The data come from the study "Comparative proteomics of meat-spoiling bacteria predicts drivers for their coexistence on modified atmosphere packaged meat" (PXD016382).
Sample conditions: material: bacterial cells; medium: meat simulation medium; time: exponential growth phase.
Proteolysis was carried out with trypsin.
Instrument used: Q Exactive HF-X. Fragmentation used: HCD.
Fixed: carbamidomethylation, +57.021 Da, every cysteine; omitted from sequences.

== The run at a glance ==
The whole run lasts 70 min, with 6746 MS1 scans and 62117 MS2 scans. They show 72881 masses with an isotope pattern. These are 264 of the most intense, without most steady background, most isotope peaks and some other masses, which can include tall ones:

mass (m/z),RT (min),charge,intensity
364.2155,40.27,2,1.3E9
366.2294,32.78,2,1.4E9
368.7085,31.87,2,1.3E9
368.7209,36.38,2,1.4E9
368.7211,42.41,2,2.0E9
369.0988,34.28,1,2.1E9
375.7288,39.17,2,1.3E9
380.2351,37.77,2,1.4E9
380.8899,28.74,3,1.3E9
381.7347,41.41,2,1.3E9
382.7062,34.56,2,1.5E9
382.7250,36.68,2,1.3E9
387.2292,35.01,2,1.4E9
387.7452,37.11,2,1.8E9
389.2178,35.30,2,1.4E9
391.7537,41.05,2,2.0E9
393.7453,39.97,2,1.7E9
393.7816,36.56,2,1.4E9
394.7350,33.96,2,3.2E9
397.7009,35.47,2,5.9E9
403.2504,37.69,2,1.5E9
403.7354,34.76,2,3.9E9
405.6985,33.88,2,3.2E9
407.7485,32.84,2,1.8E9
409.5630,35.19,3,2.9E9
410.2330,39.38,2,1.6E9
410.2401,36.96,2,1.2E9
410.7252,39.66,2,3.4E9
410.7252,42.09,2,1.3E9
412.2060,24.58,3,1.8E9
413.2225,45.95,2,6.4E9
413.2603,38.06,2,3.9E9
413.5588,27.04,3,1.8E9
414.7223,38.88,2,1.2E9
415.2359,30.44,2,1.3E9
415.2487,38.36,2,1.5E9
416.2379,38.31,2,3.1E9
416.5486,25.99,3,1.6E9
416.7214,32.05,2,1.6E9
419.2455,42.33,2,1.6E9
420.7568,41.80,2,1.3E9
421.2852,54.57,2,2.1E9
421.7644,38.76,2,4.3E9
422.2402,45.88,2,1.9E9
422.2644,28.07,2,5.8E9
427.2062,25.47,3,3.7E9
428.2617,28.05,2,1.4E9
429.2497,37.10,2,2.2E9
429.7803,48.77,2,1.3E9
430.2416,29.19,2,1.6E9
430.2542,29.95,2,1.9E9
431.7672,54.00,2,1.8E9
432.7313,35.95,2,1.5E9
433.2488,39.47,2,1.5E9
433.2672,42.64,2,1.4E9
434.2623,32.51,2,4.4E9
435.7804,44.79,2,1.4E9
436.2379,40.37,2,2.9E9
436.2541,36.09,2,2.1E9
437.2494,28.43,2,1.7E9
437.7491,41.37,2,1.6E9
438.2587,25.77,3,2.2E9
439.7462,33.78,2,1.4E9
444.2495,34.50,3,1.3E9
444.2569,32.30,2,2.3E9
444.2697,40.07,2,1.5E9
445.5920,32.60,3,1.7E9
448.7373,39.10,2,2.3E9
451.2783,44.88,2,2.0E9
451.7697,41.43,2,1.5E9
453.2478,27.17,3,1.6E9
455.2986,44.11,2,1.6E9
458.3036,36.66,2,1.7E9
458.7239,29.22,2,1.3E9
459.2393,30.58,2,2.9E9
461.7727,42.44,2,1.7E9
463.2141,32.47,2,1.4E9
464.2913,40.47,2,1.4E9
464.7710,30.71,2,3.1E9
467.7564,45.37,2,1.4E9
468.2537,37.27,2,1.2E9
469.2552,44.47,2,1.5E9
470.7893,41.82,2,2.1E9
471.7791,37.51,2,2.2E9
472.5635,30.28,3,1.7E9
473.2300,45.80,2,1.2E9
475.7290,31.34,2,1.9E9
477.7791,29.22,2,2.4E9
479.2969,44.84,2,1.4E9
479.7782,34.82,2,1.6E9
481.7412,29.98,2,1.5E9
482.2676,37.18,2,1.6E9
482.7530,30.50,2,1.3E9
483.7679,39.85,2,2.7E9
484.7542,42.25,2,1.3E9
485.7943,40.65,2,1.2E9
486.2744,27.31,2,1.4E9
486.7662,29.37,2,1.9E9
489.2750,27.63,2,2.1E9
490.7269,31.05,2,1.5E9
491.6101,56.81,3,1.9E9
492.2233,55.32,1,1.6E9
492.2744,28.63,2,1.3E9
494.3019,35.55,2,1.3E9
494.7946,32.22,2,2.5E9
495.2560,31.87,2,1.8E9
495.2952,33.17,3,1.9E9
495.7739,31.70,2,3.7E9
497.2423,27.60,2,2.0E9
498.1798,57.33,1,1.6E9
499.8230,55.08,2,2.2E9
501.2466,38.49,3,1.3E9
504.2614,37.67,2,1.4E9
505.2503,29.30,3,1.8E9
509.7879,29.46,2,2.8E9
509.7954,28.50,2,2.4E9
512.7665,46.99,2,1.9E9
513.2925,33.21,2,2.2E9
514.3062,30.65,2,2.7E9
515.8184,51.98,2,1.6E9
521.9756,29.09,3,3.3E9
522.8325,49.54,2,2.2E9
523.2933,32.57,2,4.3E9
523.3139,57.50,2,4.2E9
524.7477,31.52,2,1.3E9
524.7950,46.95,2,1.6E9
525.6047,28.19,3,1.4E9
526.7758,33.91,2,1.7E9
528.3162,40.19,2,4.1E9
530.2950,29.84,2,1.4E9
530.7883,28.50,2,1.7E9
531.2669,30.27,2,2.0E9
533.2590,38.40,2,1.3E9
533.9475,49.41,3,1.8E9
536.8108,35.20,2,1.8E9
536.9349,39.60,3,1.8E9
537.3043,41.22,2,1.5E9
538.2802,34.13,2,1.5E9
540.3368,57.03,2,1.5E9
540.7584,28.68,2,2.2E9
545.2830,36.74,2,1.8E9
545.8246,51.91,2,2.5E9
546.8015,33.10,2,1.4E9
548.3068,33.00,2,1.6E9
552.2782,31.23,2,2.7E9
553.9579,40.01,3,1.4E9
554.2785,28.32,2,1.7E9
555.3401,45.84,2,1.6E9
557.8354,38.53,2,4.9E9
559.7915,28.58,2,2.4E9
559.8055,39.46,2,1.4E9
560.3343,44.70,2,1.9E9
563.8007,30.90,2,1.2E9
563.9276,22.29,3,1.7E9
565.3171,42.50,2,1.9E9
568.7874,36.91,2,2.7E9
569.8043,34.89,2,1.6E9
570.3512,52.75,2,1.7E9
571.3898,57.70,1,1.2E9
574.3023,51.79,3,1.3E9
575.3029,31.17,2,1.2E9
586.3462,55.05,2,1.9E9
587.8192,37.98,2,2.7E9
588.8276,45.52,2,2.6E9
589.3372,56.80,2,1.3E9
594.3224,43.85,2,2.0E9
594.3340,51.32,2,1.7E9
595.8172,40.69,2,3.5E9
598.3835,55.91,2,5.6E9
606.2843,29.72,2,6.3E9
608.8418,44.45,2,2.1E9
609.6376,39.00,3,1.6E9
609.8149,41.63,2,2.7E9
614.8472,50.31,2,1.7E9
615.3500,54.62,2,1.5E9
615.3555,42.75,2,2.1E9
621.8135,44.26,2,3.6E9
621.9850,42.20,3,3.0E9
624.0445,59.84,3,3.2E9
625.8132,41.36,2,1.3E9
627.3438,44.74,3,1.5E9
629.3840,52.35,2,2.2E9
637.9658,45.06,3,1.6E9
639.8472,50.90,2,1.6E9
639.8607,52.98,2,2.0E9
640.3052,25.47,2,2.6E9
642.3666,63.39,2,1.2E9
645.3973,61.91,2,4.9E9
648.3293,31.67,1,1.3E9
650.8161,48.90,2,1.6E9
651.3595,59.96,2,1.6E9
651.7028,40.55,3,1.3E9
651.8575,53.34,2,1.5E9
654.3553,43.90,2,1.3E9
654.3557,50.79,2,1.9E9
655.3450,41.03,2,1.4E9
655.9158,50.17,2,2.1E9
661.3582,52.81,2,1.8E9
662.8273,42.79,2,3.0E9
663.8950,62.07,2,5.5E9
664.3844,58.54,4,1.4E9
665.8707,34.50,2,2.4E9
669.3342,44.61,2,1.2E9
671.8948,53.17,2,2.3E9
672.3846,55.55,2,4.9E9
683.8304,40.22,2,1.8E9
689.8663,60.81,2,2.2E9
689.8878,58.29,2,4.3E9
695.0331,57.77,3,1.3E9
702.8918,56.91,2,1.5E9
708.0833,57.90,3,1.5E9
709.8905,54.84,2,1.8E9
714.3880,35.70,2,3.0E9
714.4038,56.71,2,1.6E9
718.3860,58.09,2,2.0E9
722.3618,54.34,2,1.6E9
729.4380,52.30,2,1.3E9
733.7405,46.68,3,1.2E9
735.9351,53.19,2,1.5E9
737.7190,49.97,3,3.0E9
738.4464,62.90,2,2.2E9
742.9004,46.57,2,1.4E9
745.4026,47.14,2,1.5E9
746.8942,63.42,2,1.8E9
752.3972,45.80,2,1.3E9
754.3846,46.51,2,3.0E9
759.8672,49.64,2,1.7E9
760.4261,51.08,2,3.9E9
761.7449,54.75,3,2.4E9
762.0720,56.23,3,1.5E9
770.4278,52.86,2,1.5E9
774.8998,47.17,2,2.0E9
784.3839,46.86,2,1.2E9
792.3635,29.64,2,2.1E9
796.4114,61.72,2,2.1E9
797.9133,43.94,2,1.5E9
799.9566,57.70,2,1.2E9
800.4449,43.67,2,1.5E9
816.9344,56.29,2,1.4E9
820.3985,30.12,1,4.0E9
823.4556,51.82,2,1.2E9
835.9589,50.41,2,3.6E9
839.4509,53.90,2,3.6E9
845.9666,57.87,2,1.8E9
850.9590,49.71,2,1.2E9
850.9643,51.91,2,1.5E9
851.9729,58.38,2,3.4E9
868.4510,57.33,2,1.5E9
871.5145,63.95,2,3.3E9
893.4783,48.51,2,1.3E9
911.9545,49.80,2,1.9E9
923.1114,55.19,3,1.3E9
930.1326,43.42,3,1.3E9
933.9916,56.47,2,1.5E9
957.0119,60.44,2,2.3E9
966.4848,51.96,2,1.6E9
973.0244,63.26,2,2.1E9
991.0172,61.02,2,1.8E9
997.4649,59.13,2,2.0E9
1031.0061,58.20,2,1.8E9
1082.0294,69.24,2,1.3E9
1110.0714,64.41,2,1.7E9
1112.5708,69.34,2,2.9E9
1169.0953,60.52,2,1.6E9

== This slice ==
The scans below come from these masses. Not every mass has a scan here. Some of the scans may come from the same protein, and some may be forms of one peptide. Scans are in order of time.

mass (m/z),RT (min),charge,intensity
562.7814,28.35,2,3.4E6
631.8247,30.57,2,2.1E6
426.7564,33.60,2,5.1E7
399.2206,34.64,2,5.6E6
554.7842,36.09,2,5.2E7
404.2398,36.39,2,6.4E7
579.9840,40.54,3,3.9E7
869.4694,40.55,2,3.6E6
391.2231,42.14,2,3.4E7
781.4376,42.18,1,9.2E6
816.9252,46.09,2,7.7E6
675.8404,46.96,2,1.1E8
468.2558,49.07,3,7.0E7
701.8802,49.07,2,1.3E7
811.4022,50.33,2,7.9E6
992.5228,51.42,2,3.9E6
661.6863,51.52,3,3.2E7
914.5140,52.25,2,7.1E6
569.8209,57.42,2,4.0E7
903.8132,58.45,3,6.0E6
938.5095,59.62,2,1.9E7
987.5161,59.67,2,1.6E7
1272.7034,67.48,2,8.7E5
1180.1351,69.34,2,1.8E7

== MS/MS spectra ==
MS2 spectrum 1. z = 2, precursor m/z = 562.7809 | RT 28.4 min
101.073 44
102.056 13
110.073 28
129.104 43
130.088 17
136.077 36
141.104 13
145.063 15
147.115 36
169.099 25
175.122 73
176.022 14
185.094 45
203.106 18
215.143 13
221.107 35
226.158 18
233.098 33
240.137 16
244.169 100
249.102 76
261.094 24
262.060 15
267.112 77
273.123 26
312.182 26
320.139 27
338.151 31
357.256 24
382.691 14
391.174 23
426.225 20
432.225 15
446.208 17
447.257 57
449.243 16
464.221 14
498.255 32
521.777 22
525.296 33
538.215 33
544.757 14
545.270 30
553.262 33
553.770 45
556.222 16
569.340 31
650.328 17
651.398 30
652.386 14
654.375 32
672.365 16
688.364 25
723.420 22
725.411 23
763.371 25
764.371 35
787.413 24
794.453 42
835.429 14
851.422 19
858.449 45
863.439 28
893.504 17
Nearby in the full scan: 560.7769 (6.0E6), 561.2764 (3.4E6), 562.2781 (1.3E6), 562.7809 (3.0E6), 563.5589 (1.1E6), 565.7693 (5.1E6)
Leading candidate: EHAAM(ox)PDLPK
Conf.: 99%
Annotated peaks: 147.115 (y1) | 244.169 (y2) | 357.256 (y3) | 569.340 (y5) | 787.413 (y7) | 858.449 (y8) | 498.255 (y9^2) | 267.112 (b2) | 338.151 (b3) | 556.222 (b5) | 129.104 (y1-18) | 130.088 (y1-17) | 226.158 (y2-18) | 794.453 (y8-64) | 249.102 (b2-18) | 320.139 (b3-18) | 391.174 (b4-18) | 538.215 (b5-18) | 102.056 (a1) | 553.770 (prec-18^2) | 110.073 (Imm-H)

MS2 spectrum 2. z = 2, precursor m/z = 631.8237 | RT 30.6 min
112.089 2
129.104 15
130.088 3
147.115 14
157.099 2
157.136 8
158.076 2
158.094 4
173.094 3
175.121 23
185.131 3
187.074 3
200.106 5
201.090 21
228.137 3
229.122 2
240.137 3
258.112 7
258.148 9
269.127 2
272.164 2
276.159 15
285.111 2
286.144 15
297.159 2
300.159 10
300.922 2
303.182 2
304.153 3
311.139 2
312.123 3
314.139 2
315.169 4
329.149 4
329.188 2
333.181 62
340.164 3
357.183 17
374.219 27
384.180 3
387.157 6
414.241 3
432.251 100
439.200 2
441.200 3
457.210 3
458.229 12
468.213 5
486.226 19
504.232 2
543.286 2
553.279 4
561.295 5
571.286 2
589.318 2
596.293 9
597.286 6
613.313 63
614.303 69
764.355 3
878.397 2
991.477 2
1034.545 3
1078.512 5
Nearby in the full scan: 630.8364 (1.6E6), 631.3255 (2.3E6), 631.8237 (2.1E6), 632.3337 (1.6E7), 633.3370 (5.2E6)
Leading candidate: AISNLDQSTGEK
Conf.: 98%
Annotated peaks: 147.115 (y1) | 276.159 (y2) | 333.181 (y3) | 764.355 (y7) | 991.477 (y9) | 1078.512 (y10) | 185.131 (b2) | 272.164 (b3) | 129.104 (y1-18) | 130.088 (y1-17) | 258.148 (y2-18) | 315.169 (y3-18) | 504.232 (y5-17) | 157.136 (a2) | 357.183 (internal LDQ)

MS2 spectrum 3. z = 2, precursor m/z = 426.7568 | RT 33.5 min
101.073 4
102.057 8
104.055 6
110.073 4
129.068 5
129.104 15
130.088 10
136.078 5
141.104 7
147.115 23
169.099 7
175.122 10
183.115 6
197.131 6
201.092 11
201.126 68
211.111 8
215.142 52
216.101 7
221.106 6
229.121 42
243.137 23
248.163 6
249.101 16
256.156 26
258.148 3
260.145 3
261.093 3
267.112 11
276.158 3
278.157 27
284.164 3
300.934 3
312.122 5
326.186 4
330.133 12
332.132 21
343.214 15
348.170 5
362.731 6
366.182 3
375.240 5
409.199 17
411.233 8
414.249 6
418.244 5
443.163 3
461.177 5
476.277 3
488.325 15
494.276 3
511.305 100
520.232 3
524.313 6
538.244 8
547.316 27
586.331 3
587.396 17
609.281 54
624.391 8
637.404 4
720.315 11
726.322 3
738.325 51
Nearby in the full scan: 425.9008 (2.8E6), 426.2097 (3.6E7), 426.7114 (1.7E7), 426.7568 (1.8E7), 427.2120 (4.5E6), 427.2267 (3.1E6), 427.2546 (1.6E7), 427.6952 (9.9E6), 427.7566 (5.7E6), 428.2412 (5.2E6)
Leading candidate: EVIPAPAR
Conf.: 85%
Annotated peaks: 175.122 (y1) | 343.214 (y3) | 414.249 (y4) | 511.305 (y5) | 256.156 (y5^2) | 624.391 (y6) | 229.121 (b2) | 326.186 (y3-17) | 494.276 (y5-17) | 211.111 (b2-18) | 102.057 (a1) | 201.126 (a2) | 418.244 (prec-17^2)
Likely interfering peptide: EHVLSLR (2+, m/z 427.25): 267.112 (b2) | 366.182 (b3) | 375.240 (y3) | 488.325 (y4) | 587.396 (y5)

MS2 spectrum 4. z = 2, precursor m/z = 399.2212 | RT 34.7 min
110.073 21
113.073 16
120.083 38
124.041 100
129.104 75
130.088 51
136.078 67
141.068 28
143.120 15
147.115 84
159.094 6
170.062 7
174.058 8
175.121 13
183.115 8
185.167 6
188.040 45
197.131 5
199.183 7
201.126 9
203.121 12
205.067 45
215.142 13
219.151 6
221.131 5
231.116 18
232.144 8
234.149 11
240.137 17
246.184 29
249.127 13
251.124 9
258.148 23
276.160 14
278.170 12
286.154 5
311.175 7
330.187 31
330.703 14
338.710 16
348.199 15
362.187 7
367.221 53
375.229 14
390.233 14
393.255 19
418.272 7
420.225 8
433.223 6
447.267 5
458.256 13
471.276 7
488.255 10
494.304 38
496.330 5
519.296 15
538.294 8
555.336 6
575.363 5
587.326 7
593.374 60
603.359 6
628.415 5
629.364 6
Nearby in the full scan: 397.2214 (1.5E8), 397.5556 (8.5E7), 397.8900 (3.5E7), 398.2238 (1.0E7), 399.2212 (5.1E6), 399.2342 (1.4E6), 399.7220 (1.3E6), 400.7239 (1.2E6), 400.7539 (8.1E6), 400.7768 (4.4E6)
Leading candidate: GM(ox)VTFVK
Conf.: 99%
Annotated peaks: 147.115 (y1) | 246.184 (y2) | 393.255 (y3) | 494.304 (y4) | 593.374 (y5) | 205.067 (b2) | 129.104 (y1-18) | 130.088 (y1-17) | 575.363 (y5-18) | 141.068 (b2-64) | 240.137 (b3-64) | 488.255 (b5-64) | 587.326 (b6-64) | 367.221 (prec-64^2) | 330.187 (internal VTF-18) | 348.199 (internal VTF) | 447.267 (internal VTFV) | 120.083 (Imm-F)

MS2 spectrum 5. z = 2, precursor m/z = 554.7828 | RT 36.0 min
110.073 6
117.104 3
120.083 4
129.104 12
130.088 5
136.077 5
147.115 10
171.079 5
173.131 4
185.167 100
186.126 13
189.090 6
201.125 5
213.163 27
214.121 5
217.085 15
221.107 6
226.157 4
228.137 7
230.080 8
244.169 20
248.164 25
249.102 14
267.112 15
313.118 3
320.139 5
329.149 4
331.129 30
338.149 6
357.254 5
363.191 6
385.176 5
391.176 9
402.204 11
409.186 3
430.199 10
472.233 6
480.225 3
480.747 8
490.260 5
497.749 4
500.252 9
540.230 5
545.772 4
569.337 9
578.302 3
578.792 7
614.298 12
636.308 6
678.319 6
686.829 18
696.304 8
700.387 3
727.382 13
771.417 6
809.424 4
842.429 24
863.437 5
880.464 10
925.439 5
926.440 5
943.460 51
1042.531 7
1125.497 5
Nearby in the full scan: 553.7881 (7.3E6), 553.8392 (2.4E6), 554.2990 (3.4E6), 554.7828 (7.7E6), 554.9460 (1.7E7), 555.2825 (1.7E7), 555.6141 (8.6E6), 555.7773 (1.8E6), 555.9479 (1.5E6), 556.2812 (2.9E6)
Compared with scan 1, the neutral mass is about 16.00 Da lighter. Shared peaks include scan 1's b2, b3, y1, y2, y3 and y5. Shifted by that mass, divided by the ion's charge: scan 1's b5 to 540.230, y7 to 771.417, y9^2 to 490.260.
Leading candidate: EHAAMPDLPK
Conf.: 99%
Annotated peaks: 147.115 (y1) | 244.169 (y2) | 357.254 (y3) | 569.337 (y5) | 771.417 (y7) | 490.260 (y9^2) | 267.112 (b2) | 338.149 (b3) | 409.186 (b4) | 540.230 (b5) | 129.104 (y1-18) | 130.088 (y1-17) | 226.157 (y2-18) | 249.102 (b2-18) | 320.139 (b3-18) | 391.176 (b4-18) | 545.772 (prec-18^2) | 110.073 (Imm-H)

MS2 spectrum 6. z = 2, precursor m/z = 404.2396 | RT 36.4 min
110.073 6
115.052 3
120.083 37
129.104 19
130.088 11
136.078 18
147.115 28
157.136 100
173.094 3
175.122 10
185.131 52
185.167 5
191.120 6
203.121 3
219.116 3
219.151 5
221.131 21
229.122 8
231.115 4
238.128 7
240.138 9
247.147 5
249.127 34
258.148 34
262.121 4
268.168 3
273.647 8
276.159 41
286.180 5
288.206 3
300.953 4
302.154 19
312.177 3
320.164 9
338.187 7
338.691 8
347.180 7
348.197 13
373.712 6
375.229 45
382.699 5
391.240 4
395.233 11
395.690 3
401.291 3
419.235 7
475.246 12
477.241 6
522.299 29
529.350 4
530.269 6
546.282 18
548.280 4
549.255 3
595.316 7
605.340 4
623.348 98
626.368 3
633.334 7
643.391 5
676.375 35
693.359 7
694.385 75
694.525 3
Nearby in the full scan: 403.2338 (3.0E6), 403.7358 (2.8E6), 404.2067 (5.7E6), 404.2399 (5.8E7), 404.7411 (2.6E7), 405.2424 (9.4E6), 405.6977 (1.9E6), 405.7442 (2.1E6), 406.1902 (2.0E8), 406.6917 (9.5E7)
Leading candidate: LATFVEK
Conf.: 99%
Annotated peaks: 147.115 (y1) | 276.159 (y2) | 375.229 (y3) | 522.299 (y4) | 623.348 (y5) | 312.177 (y5^2) | 694.385 (y6) | 185.131 (b2) | 286.180 (b3) | 129.104 (y1-18) | 130.088 (y1-17) | 258.148 (y2-18) | 605.340 (y5-18) | 676.375 (y6-18) | 338.691 (y6-18^2) | 268.168 (b3-18) | 157.136 (a2) | 395.233 (prec-18^2) | 173.094 (internal AT) | 219.151 (internal FV-28) | 221.131 (internal TF-28) | 229.122 (internal VE) | 231.115 (internal TF-18) | 247.147 (internal FV) | 249.127 (internal TF) | 302.154 (internal ATF-18) | 320.164 (internal ATF) | 348.197 (internal TFV) | 419.235 (internal ATFV) | 477.241 (internal TFVE) | 120.083 (Imm-F)

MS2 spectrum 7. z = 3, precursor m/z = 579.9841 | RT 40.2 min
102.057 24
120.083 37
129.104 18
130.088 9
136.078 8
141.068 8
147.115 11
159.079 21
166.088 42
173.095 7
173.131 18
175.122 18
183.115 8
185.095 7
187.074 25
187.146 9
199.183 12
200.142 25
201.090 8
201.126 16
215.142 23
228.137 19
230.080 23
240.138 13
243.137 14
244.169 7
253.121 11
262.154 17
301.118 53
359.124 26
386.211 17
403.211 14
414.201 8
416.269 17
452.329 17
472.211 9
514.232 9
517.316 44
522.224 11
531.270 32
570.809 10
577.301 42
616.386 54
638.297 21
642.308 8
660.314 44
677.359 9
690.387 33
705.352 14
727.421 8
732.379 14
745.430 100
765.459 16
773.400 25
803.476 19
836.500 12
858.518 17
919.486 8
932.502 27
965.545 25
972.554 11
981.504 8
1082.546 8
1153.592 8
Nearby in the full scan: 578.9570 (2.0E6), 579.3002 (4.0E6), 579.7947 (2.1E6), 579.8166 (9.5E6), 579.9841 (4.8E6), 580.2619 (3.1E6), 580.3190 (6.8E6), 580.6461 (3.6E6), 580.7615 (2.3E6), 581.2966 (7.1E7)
Leading candidate: KPILPSEAELEQNNR
Conf.: 99%
Annotated peaks: 175.122 (y1) | 403.211 (y3) | 531.270 (y4) | 660.314 (y5) | 773.400 (y6) | 452.329 (b4) | 765.459 (b7) | 836.500 (b8) | 965.545 (b9) | 642.308 (y5-18) | 102.057 (Imm-E)
Likely interfering peptide: GENIEVTGAIR (2+, m/z 579.82): 187.074 (b2) | 301.118 (b3) | 414.201 (b4) | 416.269 (y4) | 517.316 (y5) | 616.386 (y6) | 745.430 (y7) | 858.518 (y8) | 972.554 (y9)

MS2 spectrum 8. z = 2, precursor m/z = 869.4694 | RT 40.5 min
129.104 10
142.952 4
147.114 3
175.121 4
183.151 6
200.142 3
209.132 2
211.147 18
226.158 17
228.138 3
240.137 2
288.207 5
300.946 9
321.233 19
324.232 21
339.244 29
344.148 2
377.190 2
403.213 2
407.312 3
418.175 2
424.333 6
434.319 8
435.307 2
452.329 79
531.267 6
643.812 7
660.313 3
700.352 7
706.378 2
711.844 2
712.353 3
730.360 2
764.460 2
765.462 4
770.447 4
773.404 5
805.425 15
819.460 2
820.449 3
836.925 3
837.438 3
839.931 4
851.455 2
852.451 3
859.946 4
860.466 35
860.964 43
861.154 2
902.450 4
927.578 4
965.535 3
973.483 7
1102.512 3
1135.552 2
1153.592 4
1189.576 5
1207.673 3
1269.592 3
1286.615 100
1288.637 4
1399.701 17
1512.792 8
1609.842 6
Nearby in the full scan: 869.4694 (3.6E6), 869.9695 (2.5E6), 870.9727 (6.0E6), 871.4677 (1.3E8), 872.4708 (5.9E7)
Same neutral mass as scan 7, in a different charge state and at about the same time. The peaks in common include that scan's b4, b7, b9, y1, y3, y4, y5 and y6.
Leading candidate: KPILPSEAELEQNNR
Conf.: 99%
Annotated peaks: 175.121 (y1) | 403.213 (y3) | 531.267 (y4) | 660.313 (y5) | 773.404 (y6) | 902.450 (y7) | 973.483 (y8) | 1286.615 (y11) | 643.812 (y11^2) | 1399.701 (y12) | 700.352 (y12^2) | 1512.792 (y13) | 1609.842 (y14) | 805.425 (y14^2) | 226.158 (b2) | 339.244 (b3) | 452.329 (b4) | 765.462 (b7) | 965.535 (b9) | 1207.673 (b11) | 1269.592 (y11-17) | 209.132 (b2-17) | 321.233 (b3-18) | 434.319 (b4-18) | 435.307 (b4-17) | 424.333 (a4) | 860.466 (prec-18^2) | 860.964 (prec-17^2) | 183.151 (internal PI-28) | 211.147 (internal PI) | 324.232 (internal PIL)

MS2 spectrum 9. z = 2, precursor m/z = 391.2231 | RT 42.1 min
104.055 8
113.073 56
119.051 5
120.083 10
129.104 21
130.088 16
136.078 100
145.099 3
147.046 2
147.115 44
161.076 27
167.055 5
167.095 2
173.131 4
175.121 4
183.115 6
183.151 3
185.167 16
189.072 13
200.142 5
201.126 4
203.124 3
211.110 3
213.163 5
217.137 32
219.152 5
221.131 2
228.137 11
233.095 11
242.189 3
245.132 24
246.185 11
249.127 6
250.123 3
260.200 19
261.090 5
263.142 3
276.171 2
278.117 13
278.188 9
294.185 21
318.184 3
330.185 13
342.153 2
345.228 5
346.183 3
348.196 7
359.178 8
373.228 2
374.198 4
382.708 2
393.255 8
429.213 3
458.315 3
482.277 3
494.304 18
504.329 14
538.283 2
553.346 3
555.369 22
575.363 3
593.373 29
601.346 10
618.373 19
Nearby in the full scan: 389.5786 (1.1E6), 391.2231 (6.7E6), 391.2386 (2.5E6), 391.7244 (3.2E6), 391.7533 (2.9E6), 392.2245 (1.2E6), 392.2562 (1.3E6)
Compared with scan 4, this peptide measures about 16.00 Da lighter. The peaks in common include scan 4's y1, y2, y3, y4 and y5. Shifted by that mass: that scan's b2 to 189.072.
Leading candidate: GMVTFVK
Conf.: 99%
Annotated peaks: 147.115 (y1) | 246.185 (y2) | 393.255 (y3) | 494.304 (y4) | 593.373 (y5) | 189.072 (b2) | 129.104 (y1-18) | 130.088 (y1-17) | 575.363 (y5-18) | 161.076 (a2) | 382.708 (prec-17^2) | 330.185 (internal VTF-18) | 348.196 (internal VTF) | 104.055 (Imm-M) | 120.083 (Imm-F)

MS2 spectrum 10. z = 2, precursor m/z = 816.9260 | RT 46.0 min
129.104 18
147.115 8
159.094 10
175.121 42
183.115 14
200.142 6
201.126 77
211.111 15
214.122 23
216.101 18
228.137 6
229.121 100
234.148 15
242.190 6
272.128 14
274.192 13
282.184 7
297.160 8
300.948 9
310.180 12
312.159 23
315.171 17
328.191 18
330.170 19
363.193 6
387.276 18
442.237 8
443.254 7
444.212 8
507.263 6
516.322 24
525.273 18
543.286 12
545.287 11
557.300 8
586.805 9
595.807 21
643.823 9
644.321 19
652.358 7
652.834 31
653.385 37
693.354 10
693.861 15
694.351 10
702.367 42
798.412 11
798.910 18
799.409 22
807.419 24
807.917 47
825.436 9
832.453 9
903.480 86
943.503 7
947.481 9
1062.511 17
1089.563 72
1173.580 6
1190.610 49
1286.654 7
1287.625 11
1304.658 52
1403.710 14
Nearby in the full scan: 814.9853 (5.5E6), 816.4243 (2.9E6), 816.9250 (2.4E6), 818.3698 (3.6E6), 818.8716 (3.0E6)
Leading candidate: EVVNTWSYHELVR with an M+1 precursor
Conf.: 99%
Annotated peaks: 175.121 (y1) | 274.192 (y2) | 387.276 (y3) | 516.322 (y4) | 653.385 (y5) | 903.480 (y7) | 1089.563 (y8) | 545.287 (y8^2) | 1190.610 (y9) | 595.807 (y9^2) | 1304.658 (y10) | 652.834 (y10^2) | 1403.710 (y11) | 702.367 (y11^2) | 229.121 (b2) | 328.191 (b3) | 442.237 (b4) | 543.286 (b5) | 1173.580 (y9-17) | 586.805 (y9-18^2) | 1286.654 (y10-18) | 1287.625 (y10-17) | 643.823 (y10-18^2) | 644.321 (y10-17^2) | 693.354 (y11-18^2) | 693.861 (y11-17^2) | 211.111 (b2-18) | 310.180 (b3-18) | 525.273 (b5-18) | 201.126 (a2) | 807.419 (prec-18^2) | 807.917 (prec-17^2) | 214.122 (internal VN) | 216.101 (internal NT) | 297.160 (internal VNT-18) | 315.171 (internal VNT) | 159.094 (Imm-W)

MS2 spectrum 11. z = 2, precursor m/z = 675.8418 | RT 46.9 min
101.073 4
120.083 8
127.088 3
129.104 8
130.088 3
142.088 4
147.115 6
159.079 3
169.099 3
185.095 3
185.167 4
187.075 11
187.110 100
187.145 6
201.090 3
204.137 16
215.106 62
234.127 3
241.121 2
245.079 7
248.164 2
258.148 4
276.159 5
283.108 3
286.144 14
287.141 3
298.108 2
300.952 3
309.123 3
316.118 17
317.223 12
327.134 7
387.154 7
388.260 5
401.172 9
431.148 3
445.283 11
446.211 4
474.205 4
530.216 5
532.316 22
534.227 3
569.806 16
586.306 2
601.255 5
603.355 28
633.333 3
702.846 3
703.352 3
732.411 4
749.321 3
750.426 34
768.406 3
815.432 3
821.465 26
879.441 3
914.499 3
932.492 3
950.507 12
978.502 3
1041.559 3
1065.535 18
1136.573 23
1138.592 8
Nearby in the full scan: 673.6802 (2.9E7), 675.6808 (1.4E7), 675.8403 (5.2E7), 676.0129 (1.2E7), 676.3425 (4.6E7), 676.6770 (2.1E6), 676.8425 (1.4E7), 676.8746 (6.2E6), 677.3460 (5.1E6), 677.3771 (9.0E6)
Leading candidate: DVADEAFASGALGK
Conf.: 99%
Annotated peaks: 147.115 (y1) | 204.137 (y2) | 317.223 (y3) | 388.260 (y4) | 445.283 (y5) | 532.316 (y6) | 603.355 (y7) | 750.426 (y8) | 821.465 (y9) | 950.507 (y10) | 1065.535 (y11) | 1136.573 (y12) | 215.106 (b2) | 286.144 (b3) | 401.172 (b4) | 530.216 (b5) | 601.255 (b6) | 129.104 (y1-18) | 130.088 (y1-17) | 732.411 (y8-18) | 932.492 (y10-18) | 187.110 (a2) | 258.148 (a3) | 159.079 (internal AS) | 187.075 (internal AD) | 201.090 (internal EA) | 245.079 (internal DE) | 287.141 (internal ASGA) | 298.108 (internal ADE-18) | 316.118 (internal ADE) | 387.154 (internal ADEA) | 120.083 (Imm-F)

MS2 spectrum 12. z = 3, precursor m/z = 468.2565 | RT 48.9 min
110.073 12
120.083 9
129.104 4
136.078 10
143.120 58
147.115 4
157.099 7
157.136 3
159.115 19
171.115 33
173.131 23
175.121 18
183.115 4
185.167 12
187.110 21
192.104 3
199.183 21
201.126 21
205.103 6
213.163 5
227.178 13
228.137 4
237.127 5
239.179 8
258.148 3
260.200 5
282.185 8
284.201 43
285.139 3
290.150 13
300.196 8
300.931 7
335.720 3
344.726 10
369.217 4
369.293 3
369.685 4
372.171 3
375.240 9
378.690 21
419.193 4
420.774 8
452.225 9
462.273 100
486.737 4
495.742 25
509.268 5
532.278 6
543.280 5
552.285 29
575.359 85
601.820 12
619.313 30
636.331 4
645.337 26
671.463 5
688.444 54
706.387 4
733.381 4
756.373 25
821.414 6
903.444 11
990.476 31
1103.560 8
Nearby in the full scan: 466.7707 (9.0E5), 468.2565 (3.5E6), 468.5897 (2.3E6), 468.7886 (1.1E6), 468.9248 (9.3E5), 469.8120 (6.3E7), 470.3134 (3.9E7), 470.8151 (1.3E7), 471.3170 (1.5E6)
Leading candidate: ISVISFHSLEDR
Conf.: 99%
Annotated peaks: 175.121 (y1) | 290.150 (y2) | 419.193 (y3) | 532.278 (y4) | 619.313 (y5) | 756.373 (y6) | 378.690 (y6^2) | 903.444 (y7) | 452.225 (y7^2) | 990.476 (y8) | 495.742 (y8^2) | 1103.560 (y9) | 552.285 (y9^2) | 601.820 (y10^2) | 645.337 (y11^2) | 201.126 (b2) | 300.196 (b3) | 369.685 (y6-18^2) | 486.737 (y8-18^2) | 543.280 (y9-18^2) | 636.331 (y11-18^2) | 183.115 (b2-18) | 282.185 (b3-18) | 173.131 (a2) | 372.171 (internal SFH) | 110.073 (Imm-H) | 120.083 (Imm-F)

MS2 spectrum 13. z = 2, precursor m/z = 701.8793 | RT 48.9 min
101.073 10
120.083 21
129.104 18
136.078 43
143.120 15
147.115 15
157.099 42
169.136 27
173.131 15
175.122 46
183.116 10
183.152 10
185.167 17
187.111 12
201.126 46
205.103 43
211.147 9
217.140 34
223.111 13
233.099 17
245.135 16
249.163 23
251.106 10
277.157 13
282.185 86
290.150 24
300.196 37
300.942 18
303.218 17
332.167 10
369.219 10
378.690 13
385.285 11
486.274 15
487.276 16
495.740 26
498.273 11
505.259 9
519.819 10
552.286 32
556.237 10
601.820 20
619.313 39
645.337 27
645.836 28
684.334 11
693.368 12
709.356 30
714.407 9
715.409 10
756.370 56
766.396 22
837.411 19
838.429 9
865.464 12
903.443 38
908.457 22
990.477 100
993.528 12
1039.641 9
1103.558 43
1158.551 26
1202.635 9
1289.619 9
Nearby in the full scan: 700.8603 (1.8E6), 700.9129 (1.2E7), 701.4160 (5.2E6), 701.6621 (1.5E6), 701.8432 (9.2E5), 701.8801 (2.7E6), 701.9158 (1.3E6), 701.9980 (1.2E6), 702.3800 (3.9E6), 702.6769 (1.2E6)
The same neutral mass as scan 12, at another charge and at about the same time. Recurring here: that scan's y6^2, y7, y8, y8^2, y9, y9^2, y10^2 and y11^2.
Leading candidate: ISVISFHSLEDR
Conf.: 99%
Annotated peaks: 175.122 (y1) | 290.150 (y2) | 619.313 (y5) | 756.370 (y6) | 378.690 (y6^2) | 903.443 (y7) | 990.477 (y8) | 495.740 (y8^2) | 1103.558 (y9) | 552.286 (y9^2) | 1202.635 (y10) | 601.820 (y10^2) | 645.337 (y11^2) | 201.126 (b2) | 300.196 (b3) | 183.116 (b2-18) | 282.185 (b3-18) | 173.131 (a2) | 693.368 (prec-17^2) | 187.111 (internal SV) | 120.083 (Imm-F) | 645.836 (y11^2 isotope)
Likely interfering peptide: IMSYAQGFAQMR (2+, m/z 701.84): 245.135 (b2) | 332.167 (b3) | 505.259 (y4) | 709.356 (y6) | 837.411 (y7) | 908.457 (y8) | 1158.551 (y10)

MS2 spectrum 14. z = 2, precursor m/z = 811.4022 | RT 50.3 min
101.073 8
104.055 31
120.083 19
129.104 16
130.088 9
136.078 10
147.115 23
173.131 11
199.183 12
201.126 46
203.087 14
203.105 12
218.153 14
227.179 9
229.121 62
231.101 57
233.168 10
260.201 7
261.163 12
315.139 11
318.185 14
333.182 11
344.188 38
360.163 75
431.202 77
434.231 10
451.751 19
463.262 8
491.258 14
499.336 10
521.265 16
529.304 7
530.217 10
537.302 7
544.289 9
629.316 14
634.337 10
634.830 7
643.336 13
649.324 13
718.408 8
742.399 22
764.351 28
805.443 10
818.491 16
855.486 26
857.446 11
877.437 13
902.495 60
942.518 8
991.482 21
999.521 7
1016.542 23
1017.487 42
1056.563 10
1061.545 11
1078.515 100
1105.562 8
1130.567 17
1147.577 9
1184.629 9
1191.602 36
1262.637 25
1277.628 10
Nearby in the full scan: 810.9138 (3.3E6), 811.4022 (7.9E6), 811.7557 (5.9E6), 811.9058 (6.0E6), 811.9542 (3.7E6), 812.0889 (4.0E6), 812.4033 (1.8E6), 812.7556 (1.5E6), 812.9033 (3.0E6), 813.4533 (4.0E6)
Against scan 2, the neutral mass is about 359.16 Da heavier. Shared peaks include scan 2's y1, y3, y7, y9 and y10. Shifted by that mass: scan 2's b2 to 544.289 (b5 here).
Leading candidate: DLMAISNLDQSTGEK
Conf.: 99%
Annotated peaks: 147.115 (y1) | 333.182 (y3) | 434.231 (y4) | 521.265 (y5) | 649.324 (y6) | 764.351 (y7) | 877.437 (y8) | 991.482 (y9) | 1078.515 (y10) | 1191.602 (y11) | 1262.637 (y12) | 229.121 (b2) | 360.163 (b3) | 431.202 (b4) | 544.289 (b5) | 129.104 (y1-18) | 130.088 (y1-17) | 201.126 (a2) | 203.087 (internal MA) | 101.073 (Imm-Q) | 104.055 (Imm-M)

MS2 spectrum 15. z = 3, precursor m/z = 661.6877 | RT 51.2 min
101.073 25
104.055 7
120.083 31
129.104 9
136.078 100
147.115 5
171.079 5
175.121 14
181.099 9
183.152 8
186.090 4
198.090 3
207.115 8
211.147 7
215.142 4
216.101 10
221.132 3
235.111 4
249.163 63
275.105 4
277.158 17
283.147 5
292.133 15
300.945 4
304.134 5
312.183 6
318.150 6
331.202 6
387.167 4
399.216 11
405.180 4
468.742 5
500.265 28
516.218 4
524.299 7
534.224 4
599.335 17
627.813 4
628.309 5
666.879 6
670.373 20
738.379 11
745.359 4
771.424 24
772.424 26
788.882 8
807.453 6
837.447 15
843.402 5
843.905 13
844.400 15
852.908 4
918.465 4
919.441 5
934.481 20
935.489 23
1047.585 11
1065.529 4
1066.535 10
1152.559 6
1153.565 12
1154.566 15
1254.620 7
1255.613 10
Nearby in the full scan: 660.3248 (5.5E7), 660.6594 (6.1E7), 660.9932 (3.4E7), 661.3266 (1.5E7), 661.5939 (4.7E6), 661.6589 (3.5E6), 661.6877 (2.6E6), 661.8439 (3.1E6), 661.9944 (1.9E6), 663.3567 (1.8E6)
Leading candidate: QGEHVTVGQPLVSFDIEK
Conf.: 90%
Annotated peaks: 147.115 (y1) | 738.379 (y6) | 837.447 (y7) | 1047.585 (y9) | 524.299 (y9^2) | 186.090 (b2) | 468.742 (b9^2) | 129.104 (y1-18) | 318.150 (b6-17^2) | 919.441 (b9-17) | 101.073 (a1) | 120.083 (Imm-F)
Likely interfering peptide: IYQSSFTSMYTAVTSHR (3+, m/z 660.32): 175.121 (y1) | 277.158 (b2) | 312.183 (y2) | 399.216 (y3) | 500.265 (y4) | 599.335 (y5) | 670.373 (y6) | 771.424 (y7) | 934.481 (y8) | 1065.529 (y9) | 1152.559 (y10)

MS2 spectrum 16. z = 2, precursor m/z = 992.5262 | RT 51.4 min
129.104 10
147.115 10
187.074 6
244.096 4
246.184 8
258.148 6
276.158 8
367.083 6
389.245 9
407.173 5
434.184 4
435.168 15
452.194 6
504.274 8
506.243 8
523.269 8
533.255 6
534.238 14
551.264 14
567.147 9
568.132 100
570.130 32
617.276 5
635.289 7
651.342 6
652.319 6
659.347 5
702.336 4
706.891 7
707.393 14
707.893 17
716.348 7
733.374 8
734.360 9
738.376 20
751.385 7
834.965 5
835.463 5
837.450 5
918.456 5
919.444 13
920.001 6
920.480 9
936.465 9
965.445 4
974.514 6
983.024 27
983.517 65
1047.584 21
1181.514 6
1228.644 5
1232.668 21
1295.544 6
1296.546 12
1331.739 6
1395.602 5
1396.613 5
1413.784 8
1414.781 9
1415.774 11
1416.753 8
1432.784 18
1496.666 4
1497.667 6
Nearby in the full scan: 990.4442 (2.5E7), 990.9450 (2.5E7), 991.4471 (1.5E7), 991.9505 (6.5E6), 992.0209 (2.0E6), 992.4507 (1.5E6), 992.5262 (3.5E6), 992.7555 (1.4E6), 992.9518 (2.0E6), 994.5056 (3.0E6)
Leading candidate: QGEHVTVGQPLVSFDIEK with an M+1 precursor
Conf.: 99%
Annotated peaks: 147.115 (y1) | 276.158 (y2) | 389.245 (y3) | 504.274 (y4) | 651.342 (y5) | 738.376 (y6) | 837.450 (y7) | 1047.584 (y9) | 1232.668 (y11) | 1331.739 (y12) | 1432.784 (y13) | 834.965 (y15^2) | 452.194 (b4) | 551.264 (b5) | 652.319 (b6) | 751.385 (b7) | 936.465 (b9) | 129.104 (y1-18) | 258.148 (y2-18) | 1414.781 (y13-18) | 707.893 (y13-18^2) | 434.184 (b4-18) | 435.168 (b4-17) | 533.255 (b5-18) | 534.238 (b5-17) | 635.289 (b6-17) | 733.374 (b7-18) | 734.360 (b7-17) | 918.456 (b9-18) | 919.444 (b9-17) | 1228.644 (b12-17) | 523.269 (a5) | 983.024 (prec-18^2) | 983.517 (prec-17^2) | 187.074 (internal GE) | 659.347 (internal PLVSFD) | 835.463 (y15^2 isotope) | 1415.774 (y13-18 isotope)

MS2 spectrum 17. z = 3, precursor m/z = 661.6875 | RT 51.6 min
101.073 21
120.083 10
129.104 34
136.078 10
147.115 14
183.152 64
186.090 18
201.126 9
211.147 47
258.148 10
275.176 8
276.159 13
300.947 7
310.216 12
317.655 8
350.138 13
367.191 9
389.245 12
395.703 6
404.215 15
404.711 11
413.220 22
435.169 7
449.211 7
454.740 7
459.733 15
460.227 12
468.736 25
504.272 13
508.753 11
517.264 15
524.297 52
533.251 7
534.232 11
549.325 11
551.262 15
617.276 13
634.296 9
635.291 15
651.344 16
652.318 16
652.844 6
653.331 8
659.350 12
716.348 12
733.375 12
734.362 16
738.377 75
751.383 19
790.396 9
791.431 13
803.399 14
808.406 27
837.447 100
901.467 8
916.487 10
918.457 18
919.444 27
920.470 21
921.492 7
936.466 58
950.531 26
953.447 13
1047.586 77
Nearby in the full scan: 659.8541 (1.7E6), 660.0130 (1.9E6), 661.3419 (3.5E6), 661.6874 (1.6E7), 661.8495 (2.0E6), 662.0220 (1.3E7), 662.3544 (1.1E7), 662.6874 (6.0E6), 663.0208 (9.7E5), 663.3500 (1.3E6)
Same precursor as scan 15 and at about the same time. The peaks in common include scan 15's b2, b9^2, y1, y6, y7, y9 and y9^2.
Leading candidate: QGEHVTVGQPLVSFDIEK
Conf.: 99%
Annotated peaks: 147.115 (y1) | 276.159 (y2) | 389.245 (y3) | 504.272 (y4) | 651.344 (y5) | 738.377 (y6) | 837.447 (y7) | 950.531 (y8) | 1047.586 (y9) | 524.297 (y9^2) | 186.090 (b2) | 551.262 (b5) | 652.318 (b6) | 751.383 (b7) | 808.406 (b8) | 404.711 (b8^2) | 936.466 (b9) | 468.736 (b9^2) | 517.264 (b10^2) | 129.104 (y1-18) | 258.148 (y2-18) | 435.169 (b4-17) | 533.251 (b5-18) | 534.232 (b5-17) | 634.296 (b6-18) | 635.291 (b6-17) | 317.655 (b6-18^2) | 733.375 (b7-18) | 734.362 (b7-17) | 367.191 (b7-18^2) | 790.396 (b8-18) | 395.703 (b8-18^2) | 918.457 (b9-18) | 919.444 (b9-17) | 459.733 (b9-18^2) | 460.227 (b9-17^2) | 508.753 (b10-17^2) | 101.073 (a1) | 183.152 (internal PL-28) | 201.126 (internal VT) | 211.147 (internal PL) | 310.216 (internal PLV) | 350.138 (internal SFD) | 449.211 (internal VSFD) | 659.350 (internal PLVSFD) | 120.083 (Imm-F)

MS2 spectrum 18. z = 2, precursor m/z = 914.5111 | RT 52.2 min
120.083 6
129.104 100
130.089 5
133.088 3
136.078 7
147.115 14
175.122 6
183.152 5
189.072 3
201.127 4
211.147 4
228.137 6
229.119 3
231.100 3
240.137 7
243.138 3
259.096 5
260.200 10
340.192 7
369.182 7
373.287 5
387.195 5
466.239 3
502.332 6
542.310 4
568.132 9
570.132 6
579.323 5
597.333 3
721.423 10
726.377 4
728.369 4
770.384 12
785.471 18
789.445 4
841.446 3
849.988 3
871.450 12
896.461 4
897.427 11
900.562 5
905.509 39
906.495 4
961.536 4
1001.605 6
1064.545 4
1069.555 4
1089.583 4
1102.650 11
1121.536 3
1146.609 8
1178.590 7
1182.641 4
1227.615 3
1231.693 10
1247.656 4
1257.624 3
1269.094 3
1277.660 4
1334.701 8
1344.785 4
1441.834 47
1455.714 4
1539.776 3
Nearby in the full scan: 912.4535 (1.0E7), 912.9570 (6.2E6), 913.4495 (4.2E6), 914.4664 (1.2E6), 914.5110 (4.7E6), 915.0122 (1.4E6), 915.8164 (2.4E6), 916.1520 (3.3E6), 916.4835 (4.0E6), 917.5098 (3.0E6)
Leading candidate: EEKPIETTGELVEIIK
Conf.: 99%
Annotated peaks: 147.115 (y1) | 260.200 (y2) | 373.287 (y3) | 502.332 (y4) | 900.562 (y8) | 1001.605 (y9) | 1102.650 (y10) | 1231.693 (y11) | 1344.785 (y12) | 1441.834 (y13) | 721.423 (y13^2) | 785.471 (y14^2) | 849.988 (y15^2) | 259.096 (b2) | 387.195 (b3) | 597.333 (b5) | 726.377 (b6) | 1227.615 (b11) | 728.369 (b13^2) | 129.104 (y1-18) | 130.089 (y1-17) | 369.182 (b3-18) | 466.239 (b4-18) | 579.323 (b5-18) | 231.100 (a2) | 905.509 (prec-18^2) | 183.152 (internal PI-28) | 201.127 (internal VE-28) | 211.147 (internal PI) | 229.119 (internal VE) | 243.138 (internal IE) | 340.192 (internal PIE)

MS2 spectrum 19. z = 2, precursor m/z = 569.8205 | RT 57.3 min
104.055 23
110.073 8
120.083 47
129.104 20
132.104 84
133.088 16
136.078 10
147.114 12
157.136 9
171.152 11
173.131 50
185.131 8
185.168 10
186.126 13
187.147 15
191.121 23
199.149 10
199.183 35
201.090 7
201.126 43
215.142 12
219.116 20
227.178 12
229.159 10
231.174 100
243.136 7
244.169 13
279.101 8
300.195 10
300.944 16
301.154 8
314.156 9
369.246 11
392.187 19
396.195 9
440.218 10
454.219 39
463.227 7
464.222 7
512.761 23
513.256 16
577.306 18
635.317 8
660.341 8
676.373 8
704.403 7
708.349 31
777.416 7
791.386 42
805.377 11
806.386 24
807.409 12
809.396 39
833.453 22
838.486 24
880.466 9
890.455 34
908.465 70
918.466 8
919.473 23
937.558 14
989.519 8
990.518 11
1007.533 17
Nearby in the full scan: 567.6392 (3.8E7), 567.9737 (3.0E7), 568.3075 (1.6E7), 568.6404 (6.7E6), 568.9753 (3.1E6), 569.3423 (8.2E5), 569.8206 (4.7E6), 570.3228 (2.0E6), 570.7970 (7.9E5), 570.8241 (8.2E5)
Leading candidate: GKDYLMTVVI
Conf.: 99%
Annotated peaks: 132.104 (y1) | 231.174 (y2) | 838.486 (y7) | 186.126 (b2) | 301.154 (b3) | 464.222 (b4) | 577.306 (b5) | 708.349 (b6) | 809.396 (b7) | 908.465 (b8) | 1007.533 (b9) | 791.386 (b7-18) | 396.195 (b7-18^2) | 890.455 (b8-18) | 989.519 (b9-18) | 990.518 (b9-17) | 880.466 (a8) | 171.152 (internal VV-28) | 173.131 (internal TV-28) | 199.149 (internal VV) | 201.126 (internal TV) | 279.101 (internal DY) | 300.195 (internal TVV) | 392.187 (internal DYL) | 104.055 (Imm-M) | 136.078 (Imm-Y)

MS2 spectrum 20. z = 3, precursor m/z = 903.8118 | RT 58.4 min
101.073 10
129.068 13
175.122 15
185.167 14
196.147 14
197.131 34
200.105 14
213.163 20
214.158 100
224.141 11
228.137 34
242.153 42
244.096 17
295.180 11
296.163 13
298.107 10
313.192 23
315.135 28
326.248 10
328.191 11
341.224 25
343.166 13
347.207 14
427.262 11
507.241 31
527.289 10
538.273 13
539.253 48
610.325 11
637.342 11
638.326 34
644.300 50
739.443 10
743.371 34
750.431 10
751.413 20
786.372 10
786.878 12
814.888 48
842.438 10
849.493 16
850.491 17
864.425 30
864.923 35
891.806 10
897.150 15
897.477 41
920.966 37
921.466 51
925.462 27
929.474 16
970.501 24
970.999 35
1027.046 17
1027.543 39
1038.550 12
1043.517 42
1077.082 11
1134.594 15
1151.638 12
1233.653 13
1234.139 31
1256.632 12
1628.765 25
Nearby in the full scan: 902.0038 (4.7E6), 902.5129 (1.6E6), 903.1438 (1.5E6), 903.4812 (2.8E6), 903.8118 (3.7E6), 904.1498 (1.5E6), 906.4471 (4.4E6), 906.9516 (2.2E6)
Leading candidate: QIAQDVLVLVGGEENVNSVVHCATR with an M+2 precursor
Conf.: 99%
Annotated peaks: 175.122 (y1) | 347.207 (y3) | 507.241 (y4) | 644.300 (y5) | 743.371 (y6) | 842.438 (y7) | 929.474 (y8) | 1043.517 (y9) | 1256.632 (y11) | 786.372 (y14^2) | 1628.765 (y15) | 814.888 (y15^2) | 864.425 (y16^2) | 920.966 (y17^2) | 970.501 (y18^2) | 1027.046 (y19^2) | 1233.653 (y23^2) | 242.153 (b2) | 313.192 (b3) | 224.141 (b2-18) | 295.180 (b3-18) | 296.163 (b3-17) | 538.273 (b5-18) | 539.253 (b5-17) | 637.342 (b6-18) | 638.326 (b6-17) | 750.431 (b7-18) | 751.413 (b7-17) | 849.493 (b8-18) | 101.073 (a1) | 214.158 (a2) | 897.150 (prec-18^3) | 897.477 (prec-17^3) | 185.167 (internal VL-28) | 200.105 (internal AQ) | 213.163 (internal VL) | 244.096 (internal QD) | 315.135 (internal AQD) | 326.248 (internal LVL) | 328.191 (internal DVL) | 343.166 (internal QDV) | 427.262 (internal DVLV) | 786.878 (y14^2 isotope) | 850.491 (b8-18 isotope) | 864.923 (y16^2 isotope) | 921.466 (y17^2 isotope) | 970.999 (y18^2 isotope) | 1027.543 (y19^2 isotope)

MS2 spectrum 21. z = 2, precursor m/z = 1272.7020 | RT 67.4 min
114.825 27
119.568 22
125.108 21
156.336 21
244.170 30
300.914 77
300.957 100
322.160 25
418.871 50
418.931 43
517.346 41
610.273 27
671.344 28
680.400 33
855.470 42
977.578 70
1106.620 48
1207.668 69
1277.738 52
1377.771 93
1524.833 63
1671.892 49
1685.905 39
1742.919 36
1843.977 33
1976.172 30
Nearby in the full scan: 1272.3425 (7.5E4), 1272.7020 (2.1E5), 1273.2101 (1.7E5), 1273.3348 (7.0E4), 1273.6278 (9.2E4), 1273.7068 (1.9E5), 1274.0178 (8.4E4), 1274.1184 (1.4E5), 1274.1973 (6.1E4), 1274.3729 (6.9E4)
Leading candidate: ALAGSSTLTAFFGITEPTVYGVTLK
Conf.: 90%
Annotated peaks: 680.400 (y6) | 977.578 (y9) | 1106.620 (y10) | 1207.668 (y11) | 1377.771 (y13) | 1524.833 (y14) | 1671.892 (y15) | 1742.919 (y16) | 1843.977 (y17) | 855.470 (b10-18)

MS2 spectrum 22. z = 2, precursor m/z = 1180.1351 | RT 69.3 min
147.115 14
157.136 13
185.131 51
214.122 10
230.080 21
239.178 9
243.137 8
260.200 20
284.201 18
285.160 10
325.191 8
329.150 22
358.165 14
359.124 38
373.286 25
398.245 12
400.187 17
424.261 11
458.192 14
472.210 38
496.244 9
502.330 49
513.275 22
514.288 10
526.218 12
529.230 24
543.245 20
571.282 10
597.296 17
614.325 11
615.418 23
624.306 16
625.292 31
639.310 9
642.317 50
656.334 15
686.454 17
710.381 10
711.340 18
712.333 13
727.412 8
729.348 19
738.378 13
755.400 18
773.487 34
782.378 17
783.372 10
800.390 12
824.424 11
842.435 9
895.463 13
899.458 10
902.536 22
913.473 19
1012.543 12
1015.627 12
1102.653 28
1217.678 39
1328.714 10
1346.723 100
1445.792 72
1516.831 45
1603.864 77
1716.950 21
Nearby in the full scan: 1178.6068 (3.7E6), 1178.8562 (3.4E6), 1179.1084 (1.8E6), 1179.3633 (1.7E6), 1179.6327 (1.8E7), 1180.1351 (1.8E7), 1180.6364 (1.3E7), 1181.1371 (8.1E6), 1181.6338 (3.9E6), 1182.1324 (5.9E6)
Leading candidate: IAVNDELSAVEDSLESAIELLK with an M+1 precursor
Conf.: 99%
Annotated peaks: 147.115 (y1) | 260.200 (y2) | 373.286 (y3) | 502.330 (y4) | 615.418 (y5) | 686.454 (y6) | 773.487 (y7) | 902.536 (y8) | 1102.653 (y10) | 1217.678 (y11) | 1346.723 (y12) | 1445.792 (y13) | 1516.831 (y14) | 1603.864 (y15) | 1716.950 (y16) | 185.131 (b2) | 284.201 (b3) | 398.245 (b4) | 513.275 (b5) | 642.317 (b6) | 755.400 (b7) | 842.435 (b8) | 913.473 (b9) | 1012.543 (b10) | 1328.714 (y12-18) | 496.244 (b5-17) | 624.306 (b6-18) | 625.292 (b6-17) | 738.378 (b7-17) | 824.424 (b8-18) | 895.463 (b9-18) | 157.136 (a2) | 614.325 (a6) | 727.412 (a7) | 214.122 (internal VN) | 230.080 (internal ND) | 243.137 (internal EL) | 285.160 (internal AVN) | 329.150 (internal VND) | 358.165 (internal DEL) | 359.124 (internal NDE) | 400.187 (internal AVND) | 458.192 (internal VNDE) | 472.210 (internal NDEL)

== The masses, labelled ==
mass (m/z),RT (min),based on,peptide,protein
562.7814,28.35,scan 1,EHAAM(ox)PDLPK,mraW
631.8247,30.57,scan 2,AISNLDQSTGEK,PTS system sucrose-specific EIIBCA component (A0A7Z8G5D4)
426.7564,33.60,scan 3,EVIPAPAR,mraW
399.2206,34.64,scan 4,GM(ox)VTFVK,mraW
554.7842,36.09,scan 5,EHAAMPDLPK,mraW
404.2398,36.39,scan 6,LATFVEK,mraW
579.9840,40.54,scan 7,KPILPSEAELEQNNR,mraW
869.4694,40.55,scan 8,KPILPSEAELEQNNR,mraW
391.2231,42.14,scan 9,GMVTFVK,mraW
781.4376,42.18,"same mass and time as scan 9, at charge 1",GMVTFVK,mraW
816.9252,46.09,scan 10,EVVNTWSYHELVR with an M+1 precursor,mraW
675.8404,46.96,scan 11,DVADEAFASGALGK,PTS system sucrose-specific EIIBCA component (A0A7Z8G5D4)
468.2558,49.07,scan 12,ISVISFHSLEDR,mraW
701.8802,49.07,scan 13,ISVISFHSLEDR,mraW
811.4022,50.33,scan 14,DLMAISNLDQSTGEK,PTS system sucrose-specific EIIBCA component (A0A7Z8G5D4)
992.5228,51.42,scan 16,QGEHVTVGQPLVSFDIEK with an M+1 precursor,PTS system sucrose-specific EIIBCA component (A0A7Z8G5D4)
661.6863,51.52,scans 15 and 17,QGEHVTVGQPLVSFDIEK,PTS system sucrose-specific EIIBCA component (A0A7Z8G5D4)
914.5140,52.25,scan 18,EEKPIETTGELVEIIK,mraW
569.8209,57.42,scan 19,GKDYLMTVVI,PTS system sucrose-specific EIIBCA component (A0A7Z8G5D4)
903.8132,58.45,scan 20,QIAQDVLVLVGGEENVNSVVHCATR with an M+2 precursor,PTS system sucrose-specific EIIBCA component (A0A7Z8G5D4)
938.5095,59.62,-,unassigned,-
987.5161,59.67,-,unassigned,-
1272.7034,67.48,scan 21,ALAGSSTLTAFFGITEPTVYGVTLK,PTS system sucrose-specific EIIBCA component (A0A7Z8G5D4)
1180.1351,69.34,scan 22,IAVNDELSAVEDSLESAIELLK with an M+1 precursor,mraW

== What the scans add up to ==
- Scans 1, 3, 4, 5, 6, 7, 8, 9, 10, 12, 13, 18 and 22: 9 peptides of Ribosomal RNA small subunit methyltransferase H (mraW, A0A7Z8CXK1). These scans cover residues 67-80, 141-153, 176-199, 215-236, 241-252, 260-269 and 288-302 of its 317 residues.
- Scans 2, 11, 14, 15, 16, 17, 19, 20 and 21: 7 peptides of PTS system sucrose-specific EIIBCA component (CKN69_04415, A0A7Z8G5D4). These scans cover residues 5-29, 75-89, 351-375, 496-509, 570-587 and 620-629 of its 629 residues.